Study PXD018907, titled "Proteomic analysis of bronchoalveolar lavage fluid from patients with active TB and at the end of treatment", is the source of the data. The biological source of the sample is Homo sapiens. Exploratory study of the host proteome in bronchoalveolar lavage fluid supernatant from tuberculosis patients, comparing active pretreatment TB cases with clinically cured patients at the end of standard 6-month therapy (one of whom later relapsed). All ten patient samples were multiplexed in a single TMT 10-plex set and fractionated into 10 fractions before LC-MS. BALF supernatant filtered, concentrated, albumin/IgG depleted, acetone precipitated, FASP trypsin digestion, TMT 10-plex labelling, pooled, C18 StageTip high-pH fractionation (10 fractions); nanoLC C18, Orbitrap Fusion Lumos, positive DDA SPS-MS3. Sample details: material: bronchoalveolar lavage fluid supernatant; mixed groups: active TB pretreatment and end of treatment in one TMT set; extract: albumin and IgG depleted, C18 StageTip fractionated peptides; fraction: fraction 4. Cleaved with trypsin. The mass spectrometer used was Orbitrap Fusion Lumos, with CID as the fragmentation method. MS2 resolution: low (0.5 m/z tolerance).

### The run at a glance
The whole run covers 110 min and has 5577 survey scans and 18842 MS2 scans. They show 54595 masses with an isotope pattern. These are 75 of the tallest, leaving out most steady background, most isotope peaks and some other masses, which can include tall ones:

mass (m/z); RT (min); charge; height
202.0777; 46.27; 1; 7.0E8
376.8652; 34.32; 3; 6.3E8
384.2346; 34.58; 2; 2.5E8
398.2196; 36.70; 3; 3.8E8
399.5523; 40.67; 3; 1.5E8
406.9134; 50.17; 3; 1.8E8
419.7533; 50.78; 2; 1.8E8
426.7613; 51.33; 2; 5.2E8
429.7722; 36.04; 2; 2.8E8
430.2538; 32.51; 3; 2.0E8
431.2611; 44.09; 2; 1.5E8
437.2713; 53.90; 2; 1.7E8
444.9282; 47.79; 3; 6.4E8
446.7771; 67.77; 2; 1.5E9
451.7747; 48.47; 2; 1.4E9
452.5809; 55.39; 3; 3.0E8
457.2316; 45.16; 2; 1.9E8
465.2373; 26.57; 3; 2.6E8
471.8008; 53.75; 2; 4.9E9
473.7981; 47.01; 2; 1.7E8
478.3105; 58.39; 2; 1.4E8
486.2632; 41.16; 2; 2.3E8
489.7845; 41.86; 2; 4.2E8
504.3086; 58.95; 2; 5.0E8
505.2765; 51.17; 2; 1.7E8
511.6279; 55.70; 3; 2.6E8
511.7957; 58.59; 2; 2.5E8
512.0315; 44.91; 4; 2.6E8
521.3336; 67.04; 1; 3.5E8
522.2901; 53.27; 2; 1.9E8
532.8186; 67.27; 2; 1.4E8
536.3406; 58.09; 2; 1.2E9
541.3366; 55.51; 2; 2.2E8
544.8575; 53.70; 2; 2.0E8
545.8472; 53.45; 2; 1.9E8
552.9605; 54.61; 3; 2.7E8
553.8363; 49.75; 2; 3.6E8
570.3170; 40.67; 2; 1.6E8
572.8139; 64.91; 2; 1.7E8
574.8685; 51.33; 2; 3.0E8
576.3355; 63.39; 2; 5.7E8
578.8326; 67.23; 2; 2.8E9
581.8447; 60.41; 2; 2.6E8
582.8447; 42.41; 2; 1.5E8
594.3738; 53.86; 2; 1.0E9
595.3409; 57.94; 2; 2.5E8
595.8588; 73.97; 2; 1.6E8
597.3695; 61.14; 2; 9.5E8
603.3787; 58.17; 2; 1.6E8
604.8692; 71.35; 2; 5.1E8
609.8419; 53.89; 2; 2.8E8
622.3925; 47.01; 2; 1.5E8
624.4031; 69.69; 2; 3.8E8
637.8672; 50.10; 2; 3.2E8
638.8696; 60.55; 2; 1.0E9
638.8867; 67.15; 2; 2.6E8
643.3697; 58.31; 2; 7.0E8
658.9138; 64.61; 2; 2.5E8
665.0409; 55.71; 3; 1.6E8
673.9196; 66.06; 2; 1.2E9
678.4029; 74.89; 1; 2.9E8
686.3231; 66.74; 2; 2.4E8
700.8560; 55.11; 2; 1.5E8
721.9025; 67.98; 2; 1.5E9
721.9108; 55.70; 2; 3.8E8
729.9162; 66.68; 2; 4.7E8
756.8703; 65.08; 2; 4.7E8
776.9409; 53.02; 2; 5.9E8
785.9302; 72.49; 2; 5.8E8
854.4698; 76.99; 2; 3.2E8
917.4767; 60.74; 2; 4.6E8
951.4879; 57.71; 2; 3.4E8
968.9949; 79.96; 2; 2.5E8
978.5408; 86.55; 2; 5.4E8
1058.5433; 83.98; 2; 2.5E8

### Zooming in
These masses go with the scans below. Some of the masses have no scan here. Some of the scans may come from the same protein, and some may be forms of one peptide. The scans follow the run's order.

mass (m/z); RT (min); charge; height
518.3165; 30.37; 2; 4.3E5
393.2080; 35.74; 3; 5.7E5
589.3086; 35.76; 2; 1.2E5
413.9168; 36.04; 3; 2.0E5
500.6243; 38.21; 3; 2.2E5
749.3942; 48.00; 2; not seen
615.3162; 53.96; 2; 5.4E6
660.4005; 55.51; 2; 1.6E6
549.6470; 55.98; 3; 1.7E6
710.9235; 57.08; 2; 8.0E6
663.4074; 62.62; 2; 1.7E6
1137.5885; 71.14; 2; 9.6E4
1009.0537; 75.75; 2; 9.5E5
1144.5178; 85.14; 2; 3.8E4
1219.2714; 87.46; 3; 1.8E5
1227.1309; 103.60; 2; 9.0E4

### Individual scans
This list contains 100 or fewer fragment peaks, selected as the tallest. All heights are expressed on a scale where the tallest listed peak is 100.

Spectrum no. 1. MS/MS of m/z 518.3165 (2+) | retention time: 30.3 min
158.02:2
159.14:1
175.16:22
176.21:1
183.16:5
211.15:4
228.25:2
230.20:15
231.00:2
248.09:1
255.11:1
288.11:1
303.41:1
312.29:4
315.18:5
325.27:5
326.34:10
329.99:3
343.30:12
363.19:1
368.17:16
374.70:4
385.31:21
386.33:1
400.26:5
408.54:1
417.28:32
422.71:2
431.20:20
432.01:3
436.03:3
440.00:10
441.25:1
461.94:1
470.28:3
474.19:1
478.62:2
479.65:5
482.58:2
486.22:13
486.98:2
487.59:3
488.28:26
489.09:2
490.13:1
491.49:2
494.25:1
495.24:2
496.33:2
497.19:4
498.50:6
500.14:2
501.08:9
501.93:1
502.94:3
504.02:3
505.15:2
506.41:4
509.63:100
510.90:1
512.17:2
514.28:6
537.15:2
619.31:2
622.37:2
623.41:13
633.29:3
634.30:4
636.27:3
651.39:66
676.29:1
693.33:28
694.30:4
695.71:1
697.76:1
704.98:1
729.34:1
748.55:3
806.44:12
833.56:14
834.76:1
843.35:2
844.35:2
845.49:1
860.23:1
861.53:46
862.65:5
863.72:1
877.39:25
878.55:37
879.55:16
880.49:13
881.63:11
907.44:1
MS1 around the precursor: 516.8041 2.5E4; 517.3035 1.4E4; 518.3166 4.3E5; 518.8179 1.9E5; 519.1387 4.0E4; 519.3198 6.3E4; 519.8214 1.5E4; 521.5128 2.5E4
Peptide: (tmt)-LGNHPIR
Estimated confidence: 0.95
From: Complement C1r subcomponent (C1R, P00736)
Ions assigned: 175.16: y1 | 385.31: y3 | 693.33: y6 | 343.30: b1 | 400.26: b2 | 514.28: b3 | 651.39: b4 | 326.34: b4++ | 748.55: b5 | 861.53: b6 | 158.02: y1-NH3 | 368.17: y3-NH3 | 619.31: y5-NH3 | 633.29: b4-H2O | 634.30: b4-NH3 | 315.18: a1 | 486.22: a3 | 623.41: a4 | 833.56: a6 | 509.63: parent-H2O++ | 386.33: y3 isotope | 694.30: y6 isotope | 862.65: b6 isotope

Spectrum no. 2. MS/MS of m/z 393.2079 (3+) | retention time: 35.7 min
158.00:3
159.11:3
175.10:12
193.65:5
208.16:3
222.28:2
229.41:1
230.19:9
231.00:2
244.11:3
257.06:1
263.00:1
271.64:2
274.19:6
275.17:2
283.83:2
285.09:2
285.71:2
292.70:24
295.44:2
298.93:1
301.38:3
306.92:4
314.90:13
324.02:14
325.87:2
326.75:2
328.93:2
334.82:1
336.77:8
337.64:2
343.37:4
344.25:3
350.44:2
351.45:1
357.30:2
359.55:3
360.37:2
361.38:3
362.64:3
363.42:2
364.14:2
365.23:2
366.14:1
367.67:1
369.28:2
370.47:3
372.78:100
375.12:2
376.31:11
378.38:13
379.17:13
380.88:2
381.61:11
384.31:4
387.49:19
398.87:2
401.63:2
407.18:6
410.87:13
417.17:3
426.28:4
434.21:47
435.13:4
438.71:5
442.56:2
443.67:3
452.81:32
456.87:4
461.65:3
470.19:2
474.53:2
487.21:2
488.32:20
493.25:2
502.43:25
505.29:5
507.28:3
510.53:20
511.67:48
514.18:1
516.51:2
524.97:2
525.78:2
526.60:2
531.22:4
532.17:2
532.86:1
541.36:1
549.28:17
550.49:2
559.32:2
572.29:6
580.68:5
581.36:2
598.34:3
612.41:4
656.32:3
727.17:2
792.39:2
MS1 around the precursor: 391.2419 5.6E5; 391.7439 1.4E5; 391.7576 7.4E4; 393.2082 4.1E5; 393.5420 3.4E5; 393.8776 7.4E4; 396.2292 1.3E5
Peptide: (tmt)-RGWDC(cam)VR
Estimated confidence: 0.99
From: Kunitz-type protease inhibitor 1 (SPINT1, O43278)
Ions assigned: 175.10: y1 | 274.19: y2 | 434.21: y3 | 549.28: y4 | 372.78: b4++ | 452.81: b5++ | 502.43: b6++ | 387.49: parent-H2O+++ | 435.13: y3 isotope

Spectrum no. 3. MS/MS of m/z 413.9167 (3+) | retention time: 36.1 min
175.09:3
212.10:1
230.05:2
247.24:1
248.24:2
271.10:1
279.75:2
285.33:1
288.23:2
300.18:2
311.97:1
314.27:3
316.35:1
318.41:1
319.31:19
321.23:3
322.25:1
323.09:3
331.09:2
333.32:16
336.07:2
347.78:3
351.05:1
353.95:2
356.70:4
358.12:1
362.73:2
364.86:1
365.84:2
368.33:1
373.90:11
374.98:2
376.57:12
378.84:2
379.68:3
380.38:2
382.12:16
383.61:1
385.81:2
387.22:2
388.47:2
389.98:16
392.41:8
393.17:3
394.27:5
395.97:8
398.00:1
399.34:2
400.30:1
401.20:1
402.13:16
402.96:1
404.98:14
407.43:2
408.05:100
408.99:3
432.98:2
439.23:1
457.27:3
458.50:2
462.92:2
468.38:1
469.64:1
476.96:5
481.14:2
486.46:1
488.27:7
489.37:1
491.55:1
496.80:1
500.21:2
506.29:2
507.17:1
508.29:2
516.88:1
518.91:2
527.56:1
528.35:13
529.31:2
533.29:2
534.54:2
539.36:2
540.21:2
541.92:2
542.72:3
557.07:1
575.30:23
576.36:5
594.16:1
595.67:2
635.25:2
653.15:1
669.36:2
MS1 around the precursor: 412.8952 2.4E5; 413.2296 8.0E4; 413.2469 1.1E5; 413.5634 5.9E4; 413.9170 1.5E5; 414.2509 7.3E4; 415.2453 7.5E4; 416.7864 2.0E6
Peptide: (tmt)-VQAHSSLIR
Estimated confidence: 0.99
From: Syntaxin-binding protein 2 (STXBP2, Q15833)
Ions assigned: 175.09: y1 | 488.27: y4 | 575.30: y5 | 356.70: y6++ | 392.41: y7++ | 457.27: b2 | 528.35: b3 | 333.32: b4++ | 376.57: b5++ | 476.96: b7++ | 533.29: b8++ | 408.05: parent-H2O+++ | 489.37: y4 isotope | 529.31: b3 isotope | 576.36: y5 isotope

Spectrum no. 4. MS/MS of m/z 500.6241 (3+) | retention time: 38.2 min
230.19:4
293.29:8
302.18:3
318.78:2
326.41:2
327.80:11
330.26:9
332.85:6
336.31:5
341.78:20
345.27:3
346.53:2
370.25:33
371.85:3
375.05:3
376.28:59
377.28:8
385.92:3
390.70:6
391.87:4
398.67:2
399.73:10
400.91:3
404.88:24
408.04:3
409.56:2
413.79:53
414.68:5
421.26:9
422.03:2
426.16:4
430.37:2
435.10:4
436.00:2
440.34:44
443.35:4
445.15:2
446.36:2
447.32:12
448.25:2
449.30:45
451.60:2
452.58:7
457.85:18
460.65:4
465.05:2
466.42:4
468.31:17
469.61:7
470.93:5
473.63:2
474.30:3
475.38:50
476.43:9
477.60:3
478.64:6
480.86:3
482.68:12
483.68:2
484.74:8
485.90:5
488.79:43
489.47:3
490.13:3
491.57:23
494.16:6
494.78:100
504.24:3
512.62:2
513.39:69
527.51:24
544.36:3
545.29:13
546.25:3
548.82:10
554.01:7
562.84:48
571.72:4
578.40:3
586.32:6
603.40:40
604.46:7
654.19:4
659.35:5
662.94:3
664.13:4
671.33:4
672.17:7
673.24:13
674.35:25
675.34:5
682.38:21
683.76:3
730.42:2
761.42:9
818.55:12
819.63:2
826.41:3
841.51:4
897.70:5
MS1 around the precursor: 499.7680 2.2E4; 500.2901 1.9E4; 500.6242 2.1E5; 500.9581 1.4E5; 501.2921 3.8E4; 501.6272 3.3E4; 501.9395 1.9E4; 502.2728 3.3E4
Peptide: (tmt)-DLSHGSAQVK(tmt)
Estimated confidence: 0.99
From: Hemoglobin subunit alpha (HBA1, P69905) (or a close relative)
Ions assigned: 376.28: y1 | 475.38: y2 | 603.40: y3 | 674.35: y4 | 761.42: y5 | 818.55: y6 | 345.27: b1 | 545.29: b3 | 682.38: b4 | 341.78: b4++ | 370.25: b5++ | 826.41: b6 | 413.79: b6++ | 449.30: b7++ | 513.39: b8++ | 562.84: b9++ | 404.88: b6-H2O++ | 440.34: b7-H2O++ or b2-H2O | 494.78: parent-H2O+++ | 377.28: y1 isotope | 476.43: y2 isotope | 546.25: b3 isotope | 604.46: y3 isotope | 675.34: y4 isotope | 819.63: y6 isotope

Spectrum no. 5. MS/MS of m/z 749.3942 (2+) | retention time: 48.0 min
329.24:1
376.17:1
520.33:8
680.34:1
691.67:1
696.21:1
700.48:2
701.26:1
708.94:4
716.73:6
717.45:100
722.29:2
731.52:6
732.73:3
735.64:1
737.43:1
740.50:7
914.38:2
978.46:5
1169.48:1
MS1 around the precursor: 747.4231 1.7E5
Peptide: (tmt)-VANMM(ox)ADSGK(tmt)
Estimated confidence: 0.50
Not ruled out: (tmt)-VANM(ox)MADSGK(tmt) (0.40)
From: Phospholipase B-like 1 (PLBD1, Q6P4A8)
Ions assigned, taking the likeliest candidate: 520.33: y3 | 329.24: b1 | 978.46: b7 | 740.50: parent-H2O++

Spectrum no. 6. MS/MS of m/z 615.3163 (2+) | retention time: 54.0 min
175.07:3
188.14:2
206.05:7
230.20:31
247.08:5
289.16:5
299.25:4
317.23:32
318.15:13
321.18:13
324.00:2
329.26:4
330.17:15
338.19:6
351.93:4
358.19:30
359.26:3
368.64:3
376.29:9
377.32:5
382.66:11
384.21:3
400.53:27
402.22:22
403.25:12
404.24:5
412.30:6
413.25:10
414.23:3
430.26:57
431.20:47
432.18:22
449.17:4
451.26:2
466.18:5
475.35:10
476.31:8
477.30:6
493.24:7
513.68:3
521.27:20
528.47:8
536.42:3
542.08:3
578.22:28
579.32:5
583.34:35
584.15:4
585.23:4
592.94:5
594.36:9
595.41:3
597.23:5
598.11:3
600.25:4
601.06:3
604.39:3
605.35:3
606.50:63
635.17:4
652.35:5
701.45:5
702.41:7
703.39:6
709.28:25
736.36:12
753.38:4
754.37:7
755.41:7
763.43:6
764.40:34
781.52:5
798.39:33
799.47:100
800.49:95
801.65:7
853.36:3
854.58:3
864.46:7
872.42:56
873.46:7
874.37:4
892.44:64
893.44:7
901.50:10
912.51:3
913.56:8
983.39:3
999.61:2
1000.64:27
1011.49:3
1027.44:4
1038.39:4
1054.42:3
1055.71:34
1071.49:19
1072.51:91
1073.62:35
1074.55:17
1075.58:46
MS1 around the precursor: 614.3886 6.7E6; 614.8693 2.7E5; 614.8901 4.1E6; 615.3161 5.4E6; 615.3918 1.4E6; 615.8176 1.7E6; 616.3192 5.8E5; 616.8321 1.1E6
Peptide: (tmt)-QYGWQYR
Estimated confidence: 0.99
From: Protein LEG1 homolog (LEG1, Q6P5S2)
Ions assigned: 175.07: y1 | 338.19: y2 | 466.18: y3 | 652.35: y4 | 709.28: y5 | 872.42: y6 | 358.19: b1 | 521.27: b2 | 578.22: b3 | 764.40: b4 | 892.44: b5 | 321.18: y2-NH3 | 449.17: y3-NH3 | 1038.39: b6-NH3 | 330.17: a1 | 493.24: a2 | 736.36: a4 | 864.46: a5 | 606.50: parent-H2O++ | 359.26: b1 isotope | 579.32: b3 isotope | 873.46: y6 isotope | 893.44: b5 isotope

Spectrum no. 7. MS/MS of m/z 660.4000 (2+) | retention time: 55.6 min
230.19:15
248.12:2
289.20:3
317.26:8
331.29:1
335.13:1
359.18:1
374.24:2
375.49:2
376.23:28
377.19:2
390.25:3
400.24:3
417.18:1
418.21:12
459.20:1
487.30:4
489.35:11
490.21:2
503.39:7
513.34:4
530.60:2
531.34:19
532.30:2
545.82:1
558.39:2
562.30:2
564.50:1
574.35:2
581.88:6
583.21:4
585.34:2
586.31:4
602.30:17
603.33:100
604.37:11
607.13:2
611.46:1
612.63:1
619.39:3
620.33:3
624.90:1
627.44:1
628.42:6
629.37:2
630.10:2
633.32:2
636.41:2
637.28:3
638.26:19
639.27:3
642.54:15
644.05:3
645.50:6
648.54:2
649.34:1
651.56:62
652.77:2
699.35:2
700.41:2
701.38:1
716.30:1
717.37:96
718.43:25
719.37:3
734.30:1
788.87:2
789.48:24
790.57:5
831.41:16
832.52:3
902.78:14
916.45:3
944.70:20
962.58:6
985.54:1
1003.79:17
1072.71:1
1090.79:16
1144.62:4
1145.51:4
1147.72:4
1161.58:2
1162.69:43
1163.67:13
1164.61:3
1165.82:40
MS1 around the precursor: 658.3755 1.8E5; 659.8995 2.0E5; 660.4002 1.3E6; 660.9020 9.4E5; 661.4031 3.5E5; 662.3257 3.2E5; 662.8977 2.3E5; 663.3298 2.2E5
Peptide: (tmt)-STLADNIK(tmt)
Estimated confidence: 0.99
From: Protein LEG1 homolog (LEG1, Q6P5S2)
Ions assigned: 376.23: y1 | 489.35: y2 | 603.33: y3 | 718.43: y4 | 789.48: y5 | 1003.79: y7 | 317.26: b1 | 418.21: b2 | 531.34: b3 | 602.30: b4 | 717.37: b5 | 831.41: b6 | 944.70: b7 | 586.31: y3-NH3 | 400.24: b2-H2O | 513.34: b3-H2O | 699.35: b5-H2O | 289.20: a1 | 390.25: a2 | 503.39: a3 | 651.56: parent-H2O++ | 377.19: y1 isotope | 490.21: y2 isotope | 532.30: b3 isotope | 604.37: y3 isotope | 719.37: y4 isotope | 790.57: y5 isotope | 832.52: b6 isotope

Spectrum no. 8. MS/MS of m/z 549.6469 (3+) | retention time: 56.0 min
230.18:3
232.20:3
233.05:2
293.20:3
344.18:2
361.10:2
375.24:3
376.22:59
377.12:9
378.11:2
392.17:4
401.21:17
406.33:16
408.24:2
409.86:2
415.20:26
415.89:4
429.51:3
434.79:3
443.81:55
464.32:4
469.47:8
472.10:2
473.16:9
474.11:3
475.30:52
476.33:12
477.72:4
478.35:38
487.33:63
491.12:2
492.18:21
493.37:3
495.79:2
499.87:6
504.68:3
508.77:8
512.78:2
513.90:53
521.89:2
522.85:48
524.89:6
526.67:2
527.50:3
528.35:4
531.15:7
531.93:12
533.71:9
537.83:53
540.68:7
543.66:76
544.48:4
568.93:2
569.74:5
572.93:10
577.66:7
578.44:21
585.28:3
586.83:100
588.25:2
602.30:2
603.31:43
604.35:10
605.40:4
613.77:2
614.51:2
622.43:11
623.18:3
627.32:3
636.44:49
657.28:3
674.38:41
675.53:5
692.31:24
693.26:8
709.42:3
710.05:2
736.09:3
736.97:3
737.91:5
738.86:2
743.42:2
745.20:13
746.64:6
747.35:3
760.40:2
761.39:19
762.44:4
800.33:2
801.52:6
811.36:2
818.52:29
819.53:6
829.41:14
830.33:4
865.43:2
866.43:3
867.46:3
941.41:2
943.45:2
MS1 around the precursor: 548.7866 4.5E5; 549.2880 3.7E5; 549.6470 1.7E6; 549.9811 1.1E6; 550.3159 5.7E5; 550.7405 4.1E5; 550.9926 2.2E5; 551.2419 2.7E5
Relative to scan 4, the neutral mass is about 147.07 Da heavier. Recurring here: scan 4's y1, y2, y3, y4, y5 and y6. Shifted by that mass, divided by the ion's charge: that scan's b1 to 492.18 (b2 here), b3 to 692.31 (b4 here), b4 to 829.41 (b5 here), b4++ to 415.20 (b5++ here), b5++ to 443.81 (b6++ here).
Peptide: (tmt)-FDLSHGSAQVK(tmt)
Estimated confidence: 0.99
From: Hemoglobin subunit alpha (HBA1, P69905) (or a close relative)
Ions assigned: 376.22: y1 | 475.30: y2 | 603.31: y3 | 674.38: y4 | 761.39: y5 | 818.52: y6 | 478.35: y7++ | 521.89: y8++ | 578.44: y9++ | 492.18: b2 | 692.31: b4 | 829.41: b5 | 415.20: b5++ | 443.81: b6++ | 487.33: b7++ | 522.85: b8++ | 586.83: b9++ | 636.44: b10++ | 406.33: b5-H2O++ | 513.90: b8-H2O++ | 464.32: a2 | 401.21: y6-NH3++ or y6-H2O++ | 543.66: parent-H2O+++ | 476.33: y2 isotope | 493.37: b2 isotope | 604.35: y3 isotope | 675.53: y4 isotope | 693.26: b4 isotope | 762.44: y5 isotope | 819.53: y6 isotope | 830.33: b5 isotope

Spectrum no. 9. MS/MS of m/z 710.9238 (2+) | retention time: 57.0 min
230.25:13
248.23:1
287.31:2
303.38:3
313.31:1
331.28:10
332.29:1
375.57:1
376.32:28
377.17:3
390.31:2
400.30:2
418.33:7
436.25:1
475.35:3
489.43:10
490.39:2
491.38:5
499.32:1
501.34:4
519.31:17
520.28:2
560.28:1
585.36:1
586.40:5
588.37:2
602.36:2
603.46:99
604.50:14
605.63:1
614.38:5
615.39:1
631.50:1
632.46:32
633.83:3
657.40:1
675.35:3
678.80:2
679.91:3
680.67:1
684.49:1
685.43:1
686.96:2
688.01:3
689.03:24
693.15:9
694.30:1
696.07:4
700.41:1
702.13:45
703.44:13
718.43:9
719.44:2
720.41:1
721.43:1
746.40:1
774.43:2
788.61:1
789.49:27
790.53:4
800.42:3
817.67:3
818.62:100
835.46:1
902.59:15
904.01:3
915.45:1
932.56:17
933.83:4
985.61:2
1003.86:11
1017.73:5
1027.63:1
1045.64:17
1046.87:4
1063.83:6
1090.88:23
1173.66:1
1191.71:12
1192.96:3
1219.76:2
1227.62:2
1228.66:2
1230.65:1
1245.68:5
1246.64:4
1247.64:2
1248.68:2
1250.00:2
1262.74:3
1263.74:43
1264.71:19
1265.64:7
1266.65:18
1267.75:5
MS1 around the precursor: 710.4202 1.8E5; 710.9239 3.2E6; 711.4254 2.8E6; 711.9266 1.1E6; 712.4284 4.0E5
Compared with scan 7, this peptide measures about 101.05 Da heavier. Shared peaks include scan 7's y1, y2, y3, y4, y5 and y7. Moved by the same mass: that scan's b1 to 418.33 (b2 here), b2 to 519.31 (b3 here), b3 to 632.46 (b4 here), b4 to 703.44 (b5 here), b5 to 818.62 (b6 here).
Peptide: (tmt)-TSTLADNIK(tmt)
Estimated confidence: 0.99
From: Protein LEG1 homolog (LEG1, Q6P5S2)
Ions assigned: 376.32: y1 | 489.43: y2 | 603.46: y3 | 718.43: y4 | 789.49: y5 | 902.59: y6 | 1003.86: y7 | 1090.88: y8 | 331.28: b1 | 418.33: b2 | 519.31: b3 | 632.46: b4 | 703.44: b5 | 818.62: b6 | 932.56: b7 | 1045.64: b8 | 586.40: y3-NH3 | 501.34: b3-H2O | 614.38: b4-H2O | 800.42: b6-H2O | 303.38: a1 | 491.38: a3 | 1017.73: a8 | 702.13: parent-H2O++ | 377.17: y1 isotope | 490.39: y2 isotope | 520.28: b3 isotope | 604.50: y3 isotope | 615.39: b4-H2O isotope | 719.44: y4 isotope

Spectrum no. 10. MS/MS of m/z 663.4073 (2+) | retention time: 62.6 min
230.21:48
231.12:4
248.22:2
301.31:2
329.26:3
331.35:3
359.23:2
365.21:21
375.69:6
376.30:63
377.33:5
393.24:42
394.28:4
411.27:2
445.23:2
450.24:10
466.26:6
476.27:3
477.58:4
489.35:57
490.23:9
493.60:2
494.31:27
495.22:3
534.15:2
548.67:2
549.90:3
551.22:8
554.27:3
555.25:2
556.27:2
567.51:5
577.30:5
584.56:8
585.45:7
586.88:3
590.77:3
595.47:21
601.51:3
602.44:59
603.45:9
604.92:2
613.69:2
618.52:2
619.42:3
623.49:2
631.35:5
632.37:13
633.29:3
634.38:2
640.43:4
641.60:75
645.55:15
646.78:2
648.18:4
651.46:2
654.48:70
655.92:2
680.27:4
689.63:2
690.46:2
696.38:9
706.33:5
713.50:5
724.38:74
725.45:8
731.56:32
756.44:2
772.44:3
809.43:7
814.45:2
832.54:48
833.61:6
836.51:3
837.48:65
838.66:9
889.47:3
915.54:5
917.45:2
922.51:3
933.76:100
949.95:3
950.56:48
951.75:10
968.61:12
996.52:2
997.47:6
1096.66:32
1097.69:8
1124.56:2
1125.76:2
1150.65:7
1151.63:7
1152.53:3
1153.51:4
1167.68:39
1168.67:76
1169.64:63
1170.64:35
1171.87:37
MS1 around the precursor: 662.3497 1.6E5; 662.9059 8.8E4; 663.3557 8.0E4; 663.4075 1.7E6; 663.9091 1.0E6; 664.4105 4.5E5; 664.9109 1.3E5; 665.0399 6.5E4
Peptide: (tmt)-YTTEIIK(tmt)
Estimated confidence: 0.99
From: Complement C1r subcomponent (C1R, P00736)
Ions assigned: 376.30: y1 | 489.35: y2 | 602.44: y3 | 731.56: y4 | 832.54: y5 | 933.76: y6 | 393.24: b1 | 494.31: b2 | 595.47: b3 | 724.38: b4 | 837.48: b5 | 950.56: b6 | 359.23: y1-NH3 | 584.56: y3-H2O | 713.50: y4-H2O | 915.54: y6-H2O | 476.27: b2-H2O | 577.30: b3-H2O | 706.33: b4-H2O | 365.21: a1 | 466.26: a2 | 696.38: a4 | 654.48: parent-H2O++ | 377.33: y1 isotope | 394.28: b1 isotope | 490.23: y2 isotope | 495.22: b2 isotope | 603.45: y3 isotope | 725.45: b4 isotope | 833.61: y5 isotope | 838.66: b5 isotope | 951.75: b6 isotope

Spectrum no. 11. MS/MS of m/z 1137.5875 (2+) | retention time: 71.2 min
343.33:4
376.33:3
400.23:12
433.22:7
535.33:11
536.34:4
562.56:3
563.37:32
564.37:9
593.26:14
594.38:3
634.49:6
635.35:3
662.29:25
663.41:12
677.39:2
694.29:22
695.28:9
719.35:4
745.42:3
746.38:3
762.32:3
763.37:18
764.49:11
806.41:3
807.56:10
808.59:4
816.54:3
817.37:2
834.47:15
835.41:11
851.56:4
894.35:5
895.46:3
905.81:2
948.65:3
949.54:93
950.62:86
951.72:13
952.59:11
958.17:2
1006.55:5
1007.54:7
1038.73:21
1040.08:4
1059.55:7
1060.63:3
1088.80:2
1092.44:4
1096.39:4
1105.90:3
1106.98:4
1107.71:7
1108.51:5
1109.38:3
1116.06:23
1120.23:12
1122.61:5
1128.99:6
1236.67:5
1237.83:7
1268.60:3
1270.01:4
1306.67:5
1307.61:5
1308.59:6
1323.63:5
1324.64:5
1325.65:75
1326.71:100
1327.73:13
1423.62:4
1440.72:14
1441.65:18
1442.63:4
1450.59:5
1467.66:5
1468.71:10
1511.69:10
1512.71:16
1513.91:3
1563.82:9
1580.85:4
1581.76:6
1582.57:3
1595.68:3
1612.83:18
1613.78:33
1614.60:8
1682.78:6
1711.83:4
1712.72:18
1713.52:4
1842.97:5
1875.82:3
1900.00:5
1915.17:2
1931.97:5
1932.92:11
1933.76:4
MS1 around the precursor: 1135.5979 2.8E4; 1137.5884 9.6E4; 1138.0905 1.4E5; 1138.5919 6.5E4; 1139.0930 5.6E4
Peptide: (tmt)-LGYVTADGETSGSITC(cam)GK(tmt)
Estimated confidence: 0.99
From: Complement factor H (CFH, P08603)
Ions assigned: 376.33: y1 | 433.22: y2 | 593.26: y3 | 694.29: y4 | 807.56: y5 | 894.35: y6 | 1038.73: y8 | 1268.60: y10 | 1325.65: y11 | 1440.72: y12 | 1511.69: y13 | 1612.83: y14 | 1711.83: y15 | 1931.97: y17 | 343.33: b1 | 400.23: b2 | 563.37: b3 | 662.29: b4 | 763.37: b5 | 834.47: b6 | 949.54: b7 | 1006.55: b8 | 1236.67: b10 | 1323.63: b11 | 1467.66: b13 | 1580.85: b14 | 677.39: y4-NH3 | 1122.61: y9-NH3 | 1307.61: y11-H2O | 1308.59: y11-NH3 | 1423.62: y12-NH3 | 1595.68: y14-NH3 | 745.42: b5-H2O | 816.54: b6-H2O | 535.33: a3 | 634.49: a4 | 806.41: a6 | 564.37: b3 isotope | 594.38: y3 isotope | 663.41: b4 isotope | 695.28: y4 isotope | 764.49: b5 isotope | 808.59: y5 isotope | 895.46: y6 isotope | 1324.64: b11 isotope

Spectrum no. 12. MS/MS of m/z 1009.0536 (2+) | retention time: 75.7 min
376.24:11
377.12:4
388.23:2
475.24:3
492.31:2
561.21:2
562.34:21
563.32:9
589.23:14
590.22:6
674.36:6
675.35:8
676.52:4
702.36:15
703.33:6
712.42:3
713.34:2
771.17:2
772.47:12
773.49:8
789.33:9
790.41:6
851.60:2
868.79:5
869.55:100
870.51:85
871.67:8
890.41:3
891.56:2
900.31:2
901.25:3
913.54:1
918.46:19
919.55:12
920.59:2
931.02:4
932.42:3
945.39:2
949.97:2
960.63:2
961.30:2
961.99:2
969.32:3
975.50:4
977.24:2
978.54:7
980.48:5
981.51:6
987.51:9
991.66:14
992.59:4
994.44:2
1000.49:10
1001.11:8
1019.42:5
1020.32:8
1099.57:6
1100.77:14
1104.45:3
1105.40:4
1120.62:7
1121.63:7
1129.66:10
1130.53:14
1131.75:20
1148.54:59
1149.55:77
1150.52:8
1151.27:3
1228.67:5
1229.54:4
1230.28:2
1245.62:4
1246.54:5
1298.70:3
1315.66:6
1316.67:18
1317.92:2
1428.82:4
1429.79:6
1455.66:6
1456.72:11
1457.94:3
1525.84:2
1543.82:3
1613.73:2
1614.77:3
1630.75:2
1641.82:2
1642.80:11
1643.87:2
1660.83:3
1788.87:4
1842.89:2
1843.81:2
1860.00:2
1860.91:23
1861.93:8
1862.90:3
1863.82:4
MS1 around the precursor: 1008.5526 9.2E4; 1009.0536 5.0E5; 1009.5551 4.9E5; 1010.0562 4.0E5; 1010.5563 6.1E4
Peptide: (tmt)-GTSNLSETEPPLWK(tmt)
Estimated confidence: 0.99
From: Protein LEG1 homolog (LEG1, Q6P5S2)
Ions assigned: 376.24: y1 | 562.34: y2 | 675.35: y3 | 772.47: y4 | 869.55: y5 | 1099.57: y7 | 1228.67: y8 | 1315.66: y9 | 1428.82: y10 | 388.23: b2 | 475.24: b3 | 589.23: b4 | 702.36: b5 | 789.33: b6 | 918.46: b7 | 1019.42: b8 | 1148.54: b9 | 1245.62: b10 | 1455.66: b12 | 1641.82: b13 | 980.48: y6-H2O | 981.51: y6-NH3 | 1298.70: y9-NH3 | 1130.53: b9-H2O | 561.21: a4 | 674.36: a5 | 890.41: a7 | 1120.62: a9 | 563.32: y2 isotope | 590.22: b4 isotope | 676.52: y3 isotope | 703.33: b5 isotope | 919.55: b7 isotope | 1229.54: y8 isotope

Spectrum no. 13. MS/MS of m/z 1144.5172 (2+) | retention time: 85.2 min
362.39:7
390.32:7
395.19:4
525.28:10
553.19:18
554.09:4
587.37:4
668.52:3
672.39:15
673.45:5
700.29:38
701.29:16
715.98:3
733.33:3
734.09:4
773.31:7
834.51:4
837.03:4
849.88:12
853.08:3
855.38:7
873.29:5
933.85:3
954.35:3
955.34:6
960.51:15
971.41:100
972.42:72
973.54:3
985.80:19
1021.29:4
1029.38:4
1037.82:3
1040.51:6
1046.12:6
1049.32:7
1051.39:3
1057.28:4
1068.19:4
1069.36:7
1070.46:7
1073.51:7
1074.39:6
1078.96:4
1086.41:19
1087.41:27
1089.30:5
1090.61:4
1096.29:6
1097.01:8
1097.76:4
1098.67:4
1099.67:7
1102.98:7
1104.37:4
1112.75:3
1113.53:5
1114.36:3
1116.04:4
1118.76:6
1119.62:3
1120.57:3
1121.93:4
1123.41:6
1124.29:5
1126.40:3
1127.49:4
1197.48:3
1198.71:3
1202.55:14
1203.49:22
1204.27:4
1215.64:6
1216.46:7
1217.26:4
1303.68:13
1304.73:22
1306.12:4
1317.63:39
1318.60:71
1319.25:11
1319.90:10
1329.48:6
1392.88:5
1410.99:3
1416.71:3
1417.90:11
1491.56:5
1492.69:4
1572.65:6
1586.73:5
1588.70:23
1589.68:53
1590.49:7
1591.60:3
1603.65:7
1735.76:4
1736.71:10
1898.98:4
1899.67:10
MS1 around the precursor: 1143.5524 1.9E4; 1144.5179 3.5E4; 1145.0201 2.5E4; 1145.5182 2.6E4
Peptide: (tmt)-C(cam)YFPYLEN(deam)GYNQNYGR
Estimated confidence: 0.99
From: Complement factor H (CFH, P08603) (or a close relative)
Ions assigned: 395.19: y3 | 971.41: y8 | 1086.41: y9 | 1491.56: y12 | 1588.70: y13 | 1735.76: y14 | 390.32: b1 | 553.19: b2 | 700.29: b3 | 960.51: b5 | 1073.51: b6 | 1202.55: b7 | 1317.63: b8 | 733.33: y6-H2O | 954.35: y8-NH3 | 1069.36: y9-NH3 | 1197.48: y10-H2O | 525.28: a2 | 672.39: a3 | 554.09: b2 isotope | 701.29: b3 isotope | 972.42: y8 isotope | 1074.39: b6 isotope | 1492.69: y12 isotope

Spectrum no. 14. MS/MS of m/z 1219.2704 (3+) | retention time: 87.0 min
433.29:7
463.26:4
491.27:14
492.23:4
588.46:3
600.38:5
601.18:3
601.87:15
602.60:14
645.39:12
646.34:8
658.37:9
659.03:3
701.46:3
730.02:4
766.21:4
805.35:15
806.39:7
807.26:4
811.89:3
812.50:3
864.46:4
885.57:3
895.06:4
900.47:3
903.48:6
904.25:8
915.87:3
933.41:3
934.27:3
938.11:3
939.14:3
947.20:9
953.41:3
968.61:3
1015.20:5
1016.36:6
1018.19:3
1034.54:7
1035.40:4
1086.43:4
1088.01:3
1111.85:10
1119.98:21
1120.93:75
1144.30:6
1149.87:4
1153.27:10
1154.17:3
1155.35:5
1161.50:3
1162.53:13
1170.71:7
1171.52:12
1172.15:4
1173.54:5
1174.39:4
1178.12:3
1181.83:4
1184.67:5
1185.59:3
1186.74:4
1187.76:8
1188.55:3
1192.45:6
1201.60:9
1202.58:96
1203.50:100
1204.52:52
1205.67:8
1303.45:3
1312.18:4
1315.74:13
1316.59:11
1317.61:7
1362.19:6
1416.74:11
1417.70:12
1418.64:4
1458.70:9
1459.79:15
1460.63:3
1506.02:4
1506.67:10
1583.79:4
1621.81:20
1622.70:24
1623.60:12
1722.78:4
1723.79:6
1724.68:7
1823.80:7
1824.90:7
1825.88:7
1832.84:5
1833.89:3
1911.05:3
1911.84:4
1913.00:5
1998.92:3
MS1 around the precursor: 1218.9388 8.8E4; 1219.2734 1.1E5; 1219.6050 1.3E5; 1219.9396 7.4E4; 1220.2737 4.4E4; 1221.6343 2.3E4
Peptide: unassigned

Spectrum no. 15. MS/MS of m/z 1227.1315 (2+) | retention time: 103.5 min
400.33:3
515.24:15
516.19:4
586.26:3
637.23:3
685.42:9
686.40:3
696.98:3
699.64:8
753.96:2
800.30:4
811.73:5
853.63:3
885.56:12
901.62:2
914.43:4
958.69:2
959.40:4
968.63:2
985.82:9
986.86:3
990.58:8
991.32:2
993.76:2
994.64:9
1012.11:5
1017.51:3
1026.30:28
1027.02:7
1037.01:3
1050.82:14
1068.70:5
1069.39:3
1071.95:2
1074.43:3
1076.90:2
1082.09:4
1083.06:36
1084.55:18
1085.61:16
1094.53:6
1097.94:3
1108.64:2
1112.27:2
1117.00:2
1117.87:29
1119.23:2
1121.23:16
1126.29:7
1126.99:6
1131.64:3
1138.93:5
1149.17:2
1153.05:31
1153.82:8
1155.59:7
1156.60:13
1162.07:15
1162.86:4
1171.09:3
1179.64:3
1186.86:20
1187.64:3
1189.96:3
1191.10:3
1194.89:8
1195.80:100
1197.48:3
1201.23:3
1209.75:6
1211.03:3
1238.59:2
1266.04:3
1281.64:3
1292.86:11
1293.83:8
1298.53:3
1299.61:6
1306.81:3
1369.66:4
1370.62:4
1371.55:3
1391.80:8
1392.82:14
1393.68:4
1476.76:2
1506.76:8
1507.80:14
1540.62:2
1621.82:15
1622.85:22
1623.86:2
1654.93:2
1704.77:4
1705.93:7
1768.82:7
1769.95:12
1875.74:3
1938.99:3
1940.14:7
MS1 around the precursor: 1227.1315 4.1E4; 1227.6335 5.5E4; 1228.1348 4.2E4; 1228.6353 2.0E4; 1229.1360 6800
Peptide: (tmt)-VADALTNAVAHVDDM(ox)PNALSAL
Estimated confidence: 0.99
From: Hemoglobin subunit alpha (HBA1, P69905) (or a close relative)
Ions assigned: 685.42: y7 | 1298.53: y12 | 1369.66: y13 | 1938.99: y19 | 400.33: b2 | 515.24: b3 | 586.26: b4 | 699.64: b5 | 914.43: b7 | 985.82: b8 | 1084.55: b9 | 1155.59: b10 | 1292.86: b11 | 1391.80: b12 | 1506.76: b13 | 1621.82: b14 | 1768.82: b15 | 990.58: b17++ | 1026.30: b18++ | 1281.64: y12-NH3 | 968.63: b8-NH3 | 1153.05: b21-H2O++ or b21-NH3++ | 516.19: b3 isotope | 686.40: y7 isotope | 986.86: b8 isotope | 1293.83: b11 isotope | 1370.62: y13 isotope

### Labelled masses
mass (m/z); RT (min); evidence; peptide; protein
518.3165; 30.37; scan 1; (tmt)-LGNHPIR; C1R
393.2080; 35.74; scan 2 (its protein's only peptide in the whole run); (tmt)-RGWDC(cam)VR; SPINT1 (rests on one peptide)
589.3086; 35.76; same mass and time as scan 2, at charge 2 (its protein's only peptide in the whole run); (tmt)-RGWDC(cam)VR; SPINT1 (rests on one peptide)
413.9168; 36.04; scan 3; (tmt)-VQAHSSLIR; STXBP2
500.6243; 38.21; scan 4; (tmt)-DLSHGSAQVK(tmt); HBA1 (or a close relative)
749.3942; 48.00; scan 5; (tmt)-VANMM(ox)ADSGK(tmt) (site uncertain); PLBD1
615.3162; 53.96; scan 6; (tmt)-QYGWQYR; LEG1
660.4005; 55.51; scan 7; (tmt)-STLADNIK(tmt); LEG1
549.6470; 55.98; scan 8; (tmt)-FDLSHGSAQVK(tmt); HBA1 (or a close relative)
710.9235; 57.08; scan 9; (tmt)-TSTLADNIK(tmt); LEG1
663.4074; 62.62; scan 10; (tmt)-YTTEIIK(tmt); C1R
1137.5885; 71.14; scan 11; (tmt)-LGYVTADGETSGSITC(cam)GK(tmt); CFH
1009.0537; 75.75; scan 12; (tmt)-GTSNLSETEPPLWK(tmt); LEG1
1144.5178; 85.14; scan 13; (tmt)-C(cam)YFPYLEN(deam)GYNQNYGR; CFH (or a close relative)
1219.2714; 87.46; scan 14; unlabelled; -
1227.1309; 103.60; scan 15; (tmt)-VADALTNAVAHVDDM(ox)PNALSAL; HBA1 (or a close relative)

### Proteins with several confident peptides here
- Scans 1 and 10: 2 peptides of Complement C1r subcomponent (C1R, P00736). These scans cover residues 302-308 and 532-538 of its 705 residues.
- Scans 4, 8 and 15: 3 peptides of Hemoglobin subunit alpha (HBA1, P69905). These scans cover residues 47-57 and 63-84 of its 142 residues.
- Scans 6, 7, 9 and 12: 4 peptides of Protein LEG1 homolog (LEG1, Q6P5S2). These scans cover residues 21-34, 93-99 and 212-220 of its 330 residues.
- Scans 11 and 13: 2 peptides of Complement factor H (CFH, P08603). These scans cover residues 389-404 and 479-496 of its 1231 residues. 1 of the peptides could also come from a close relative.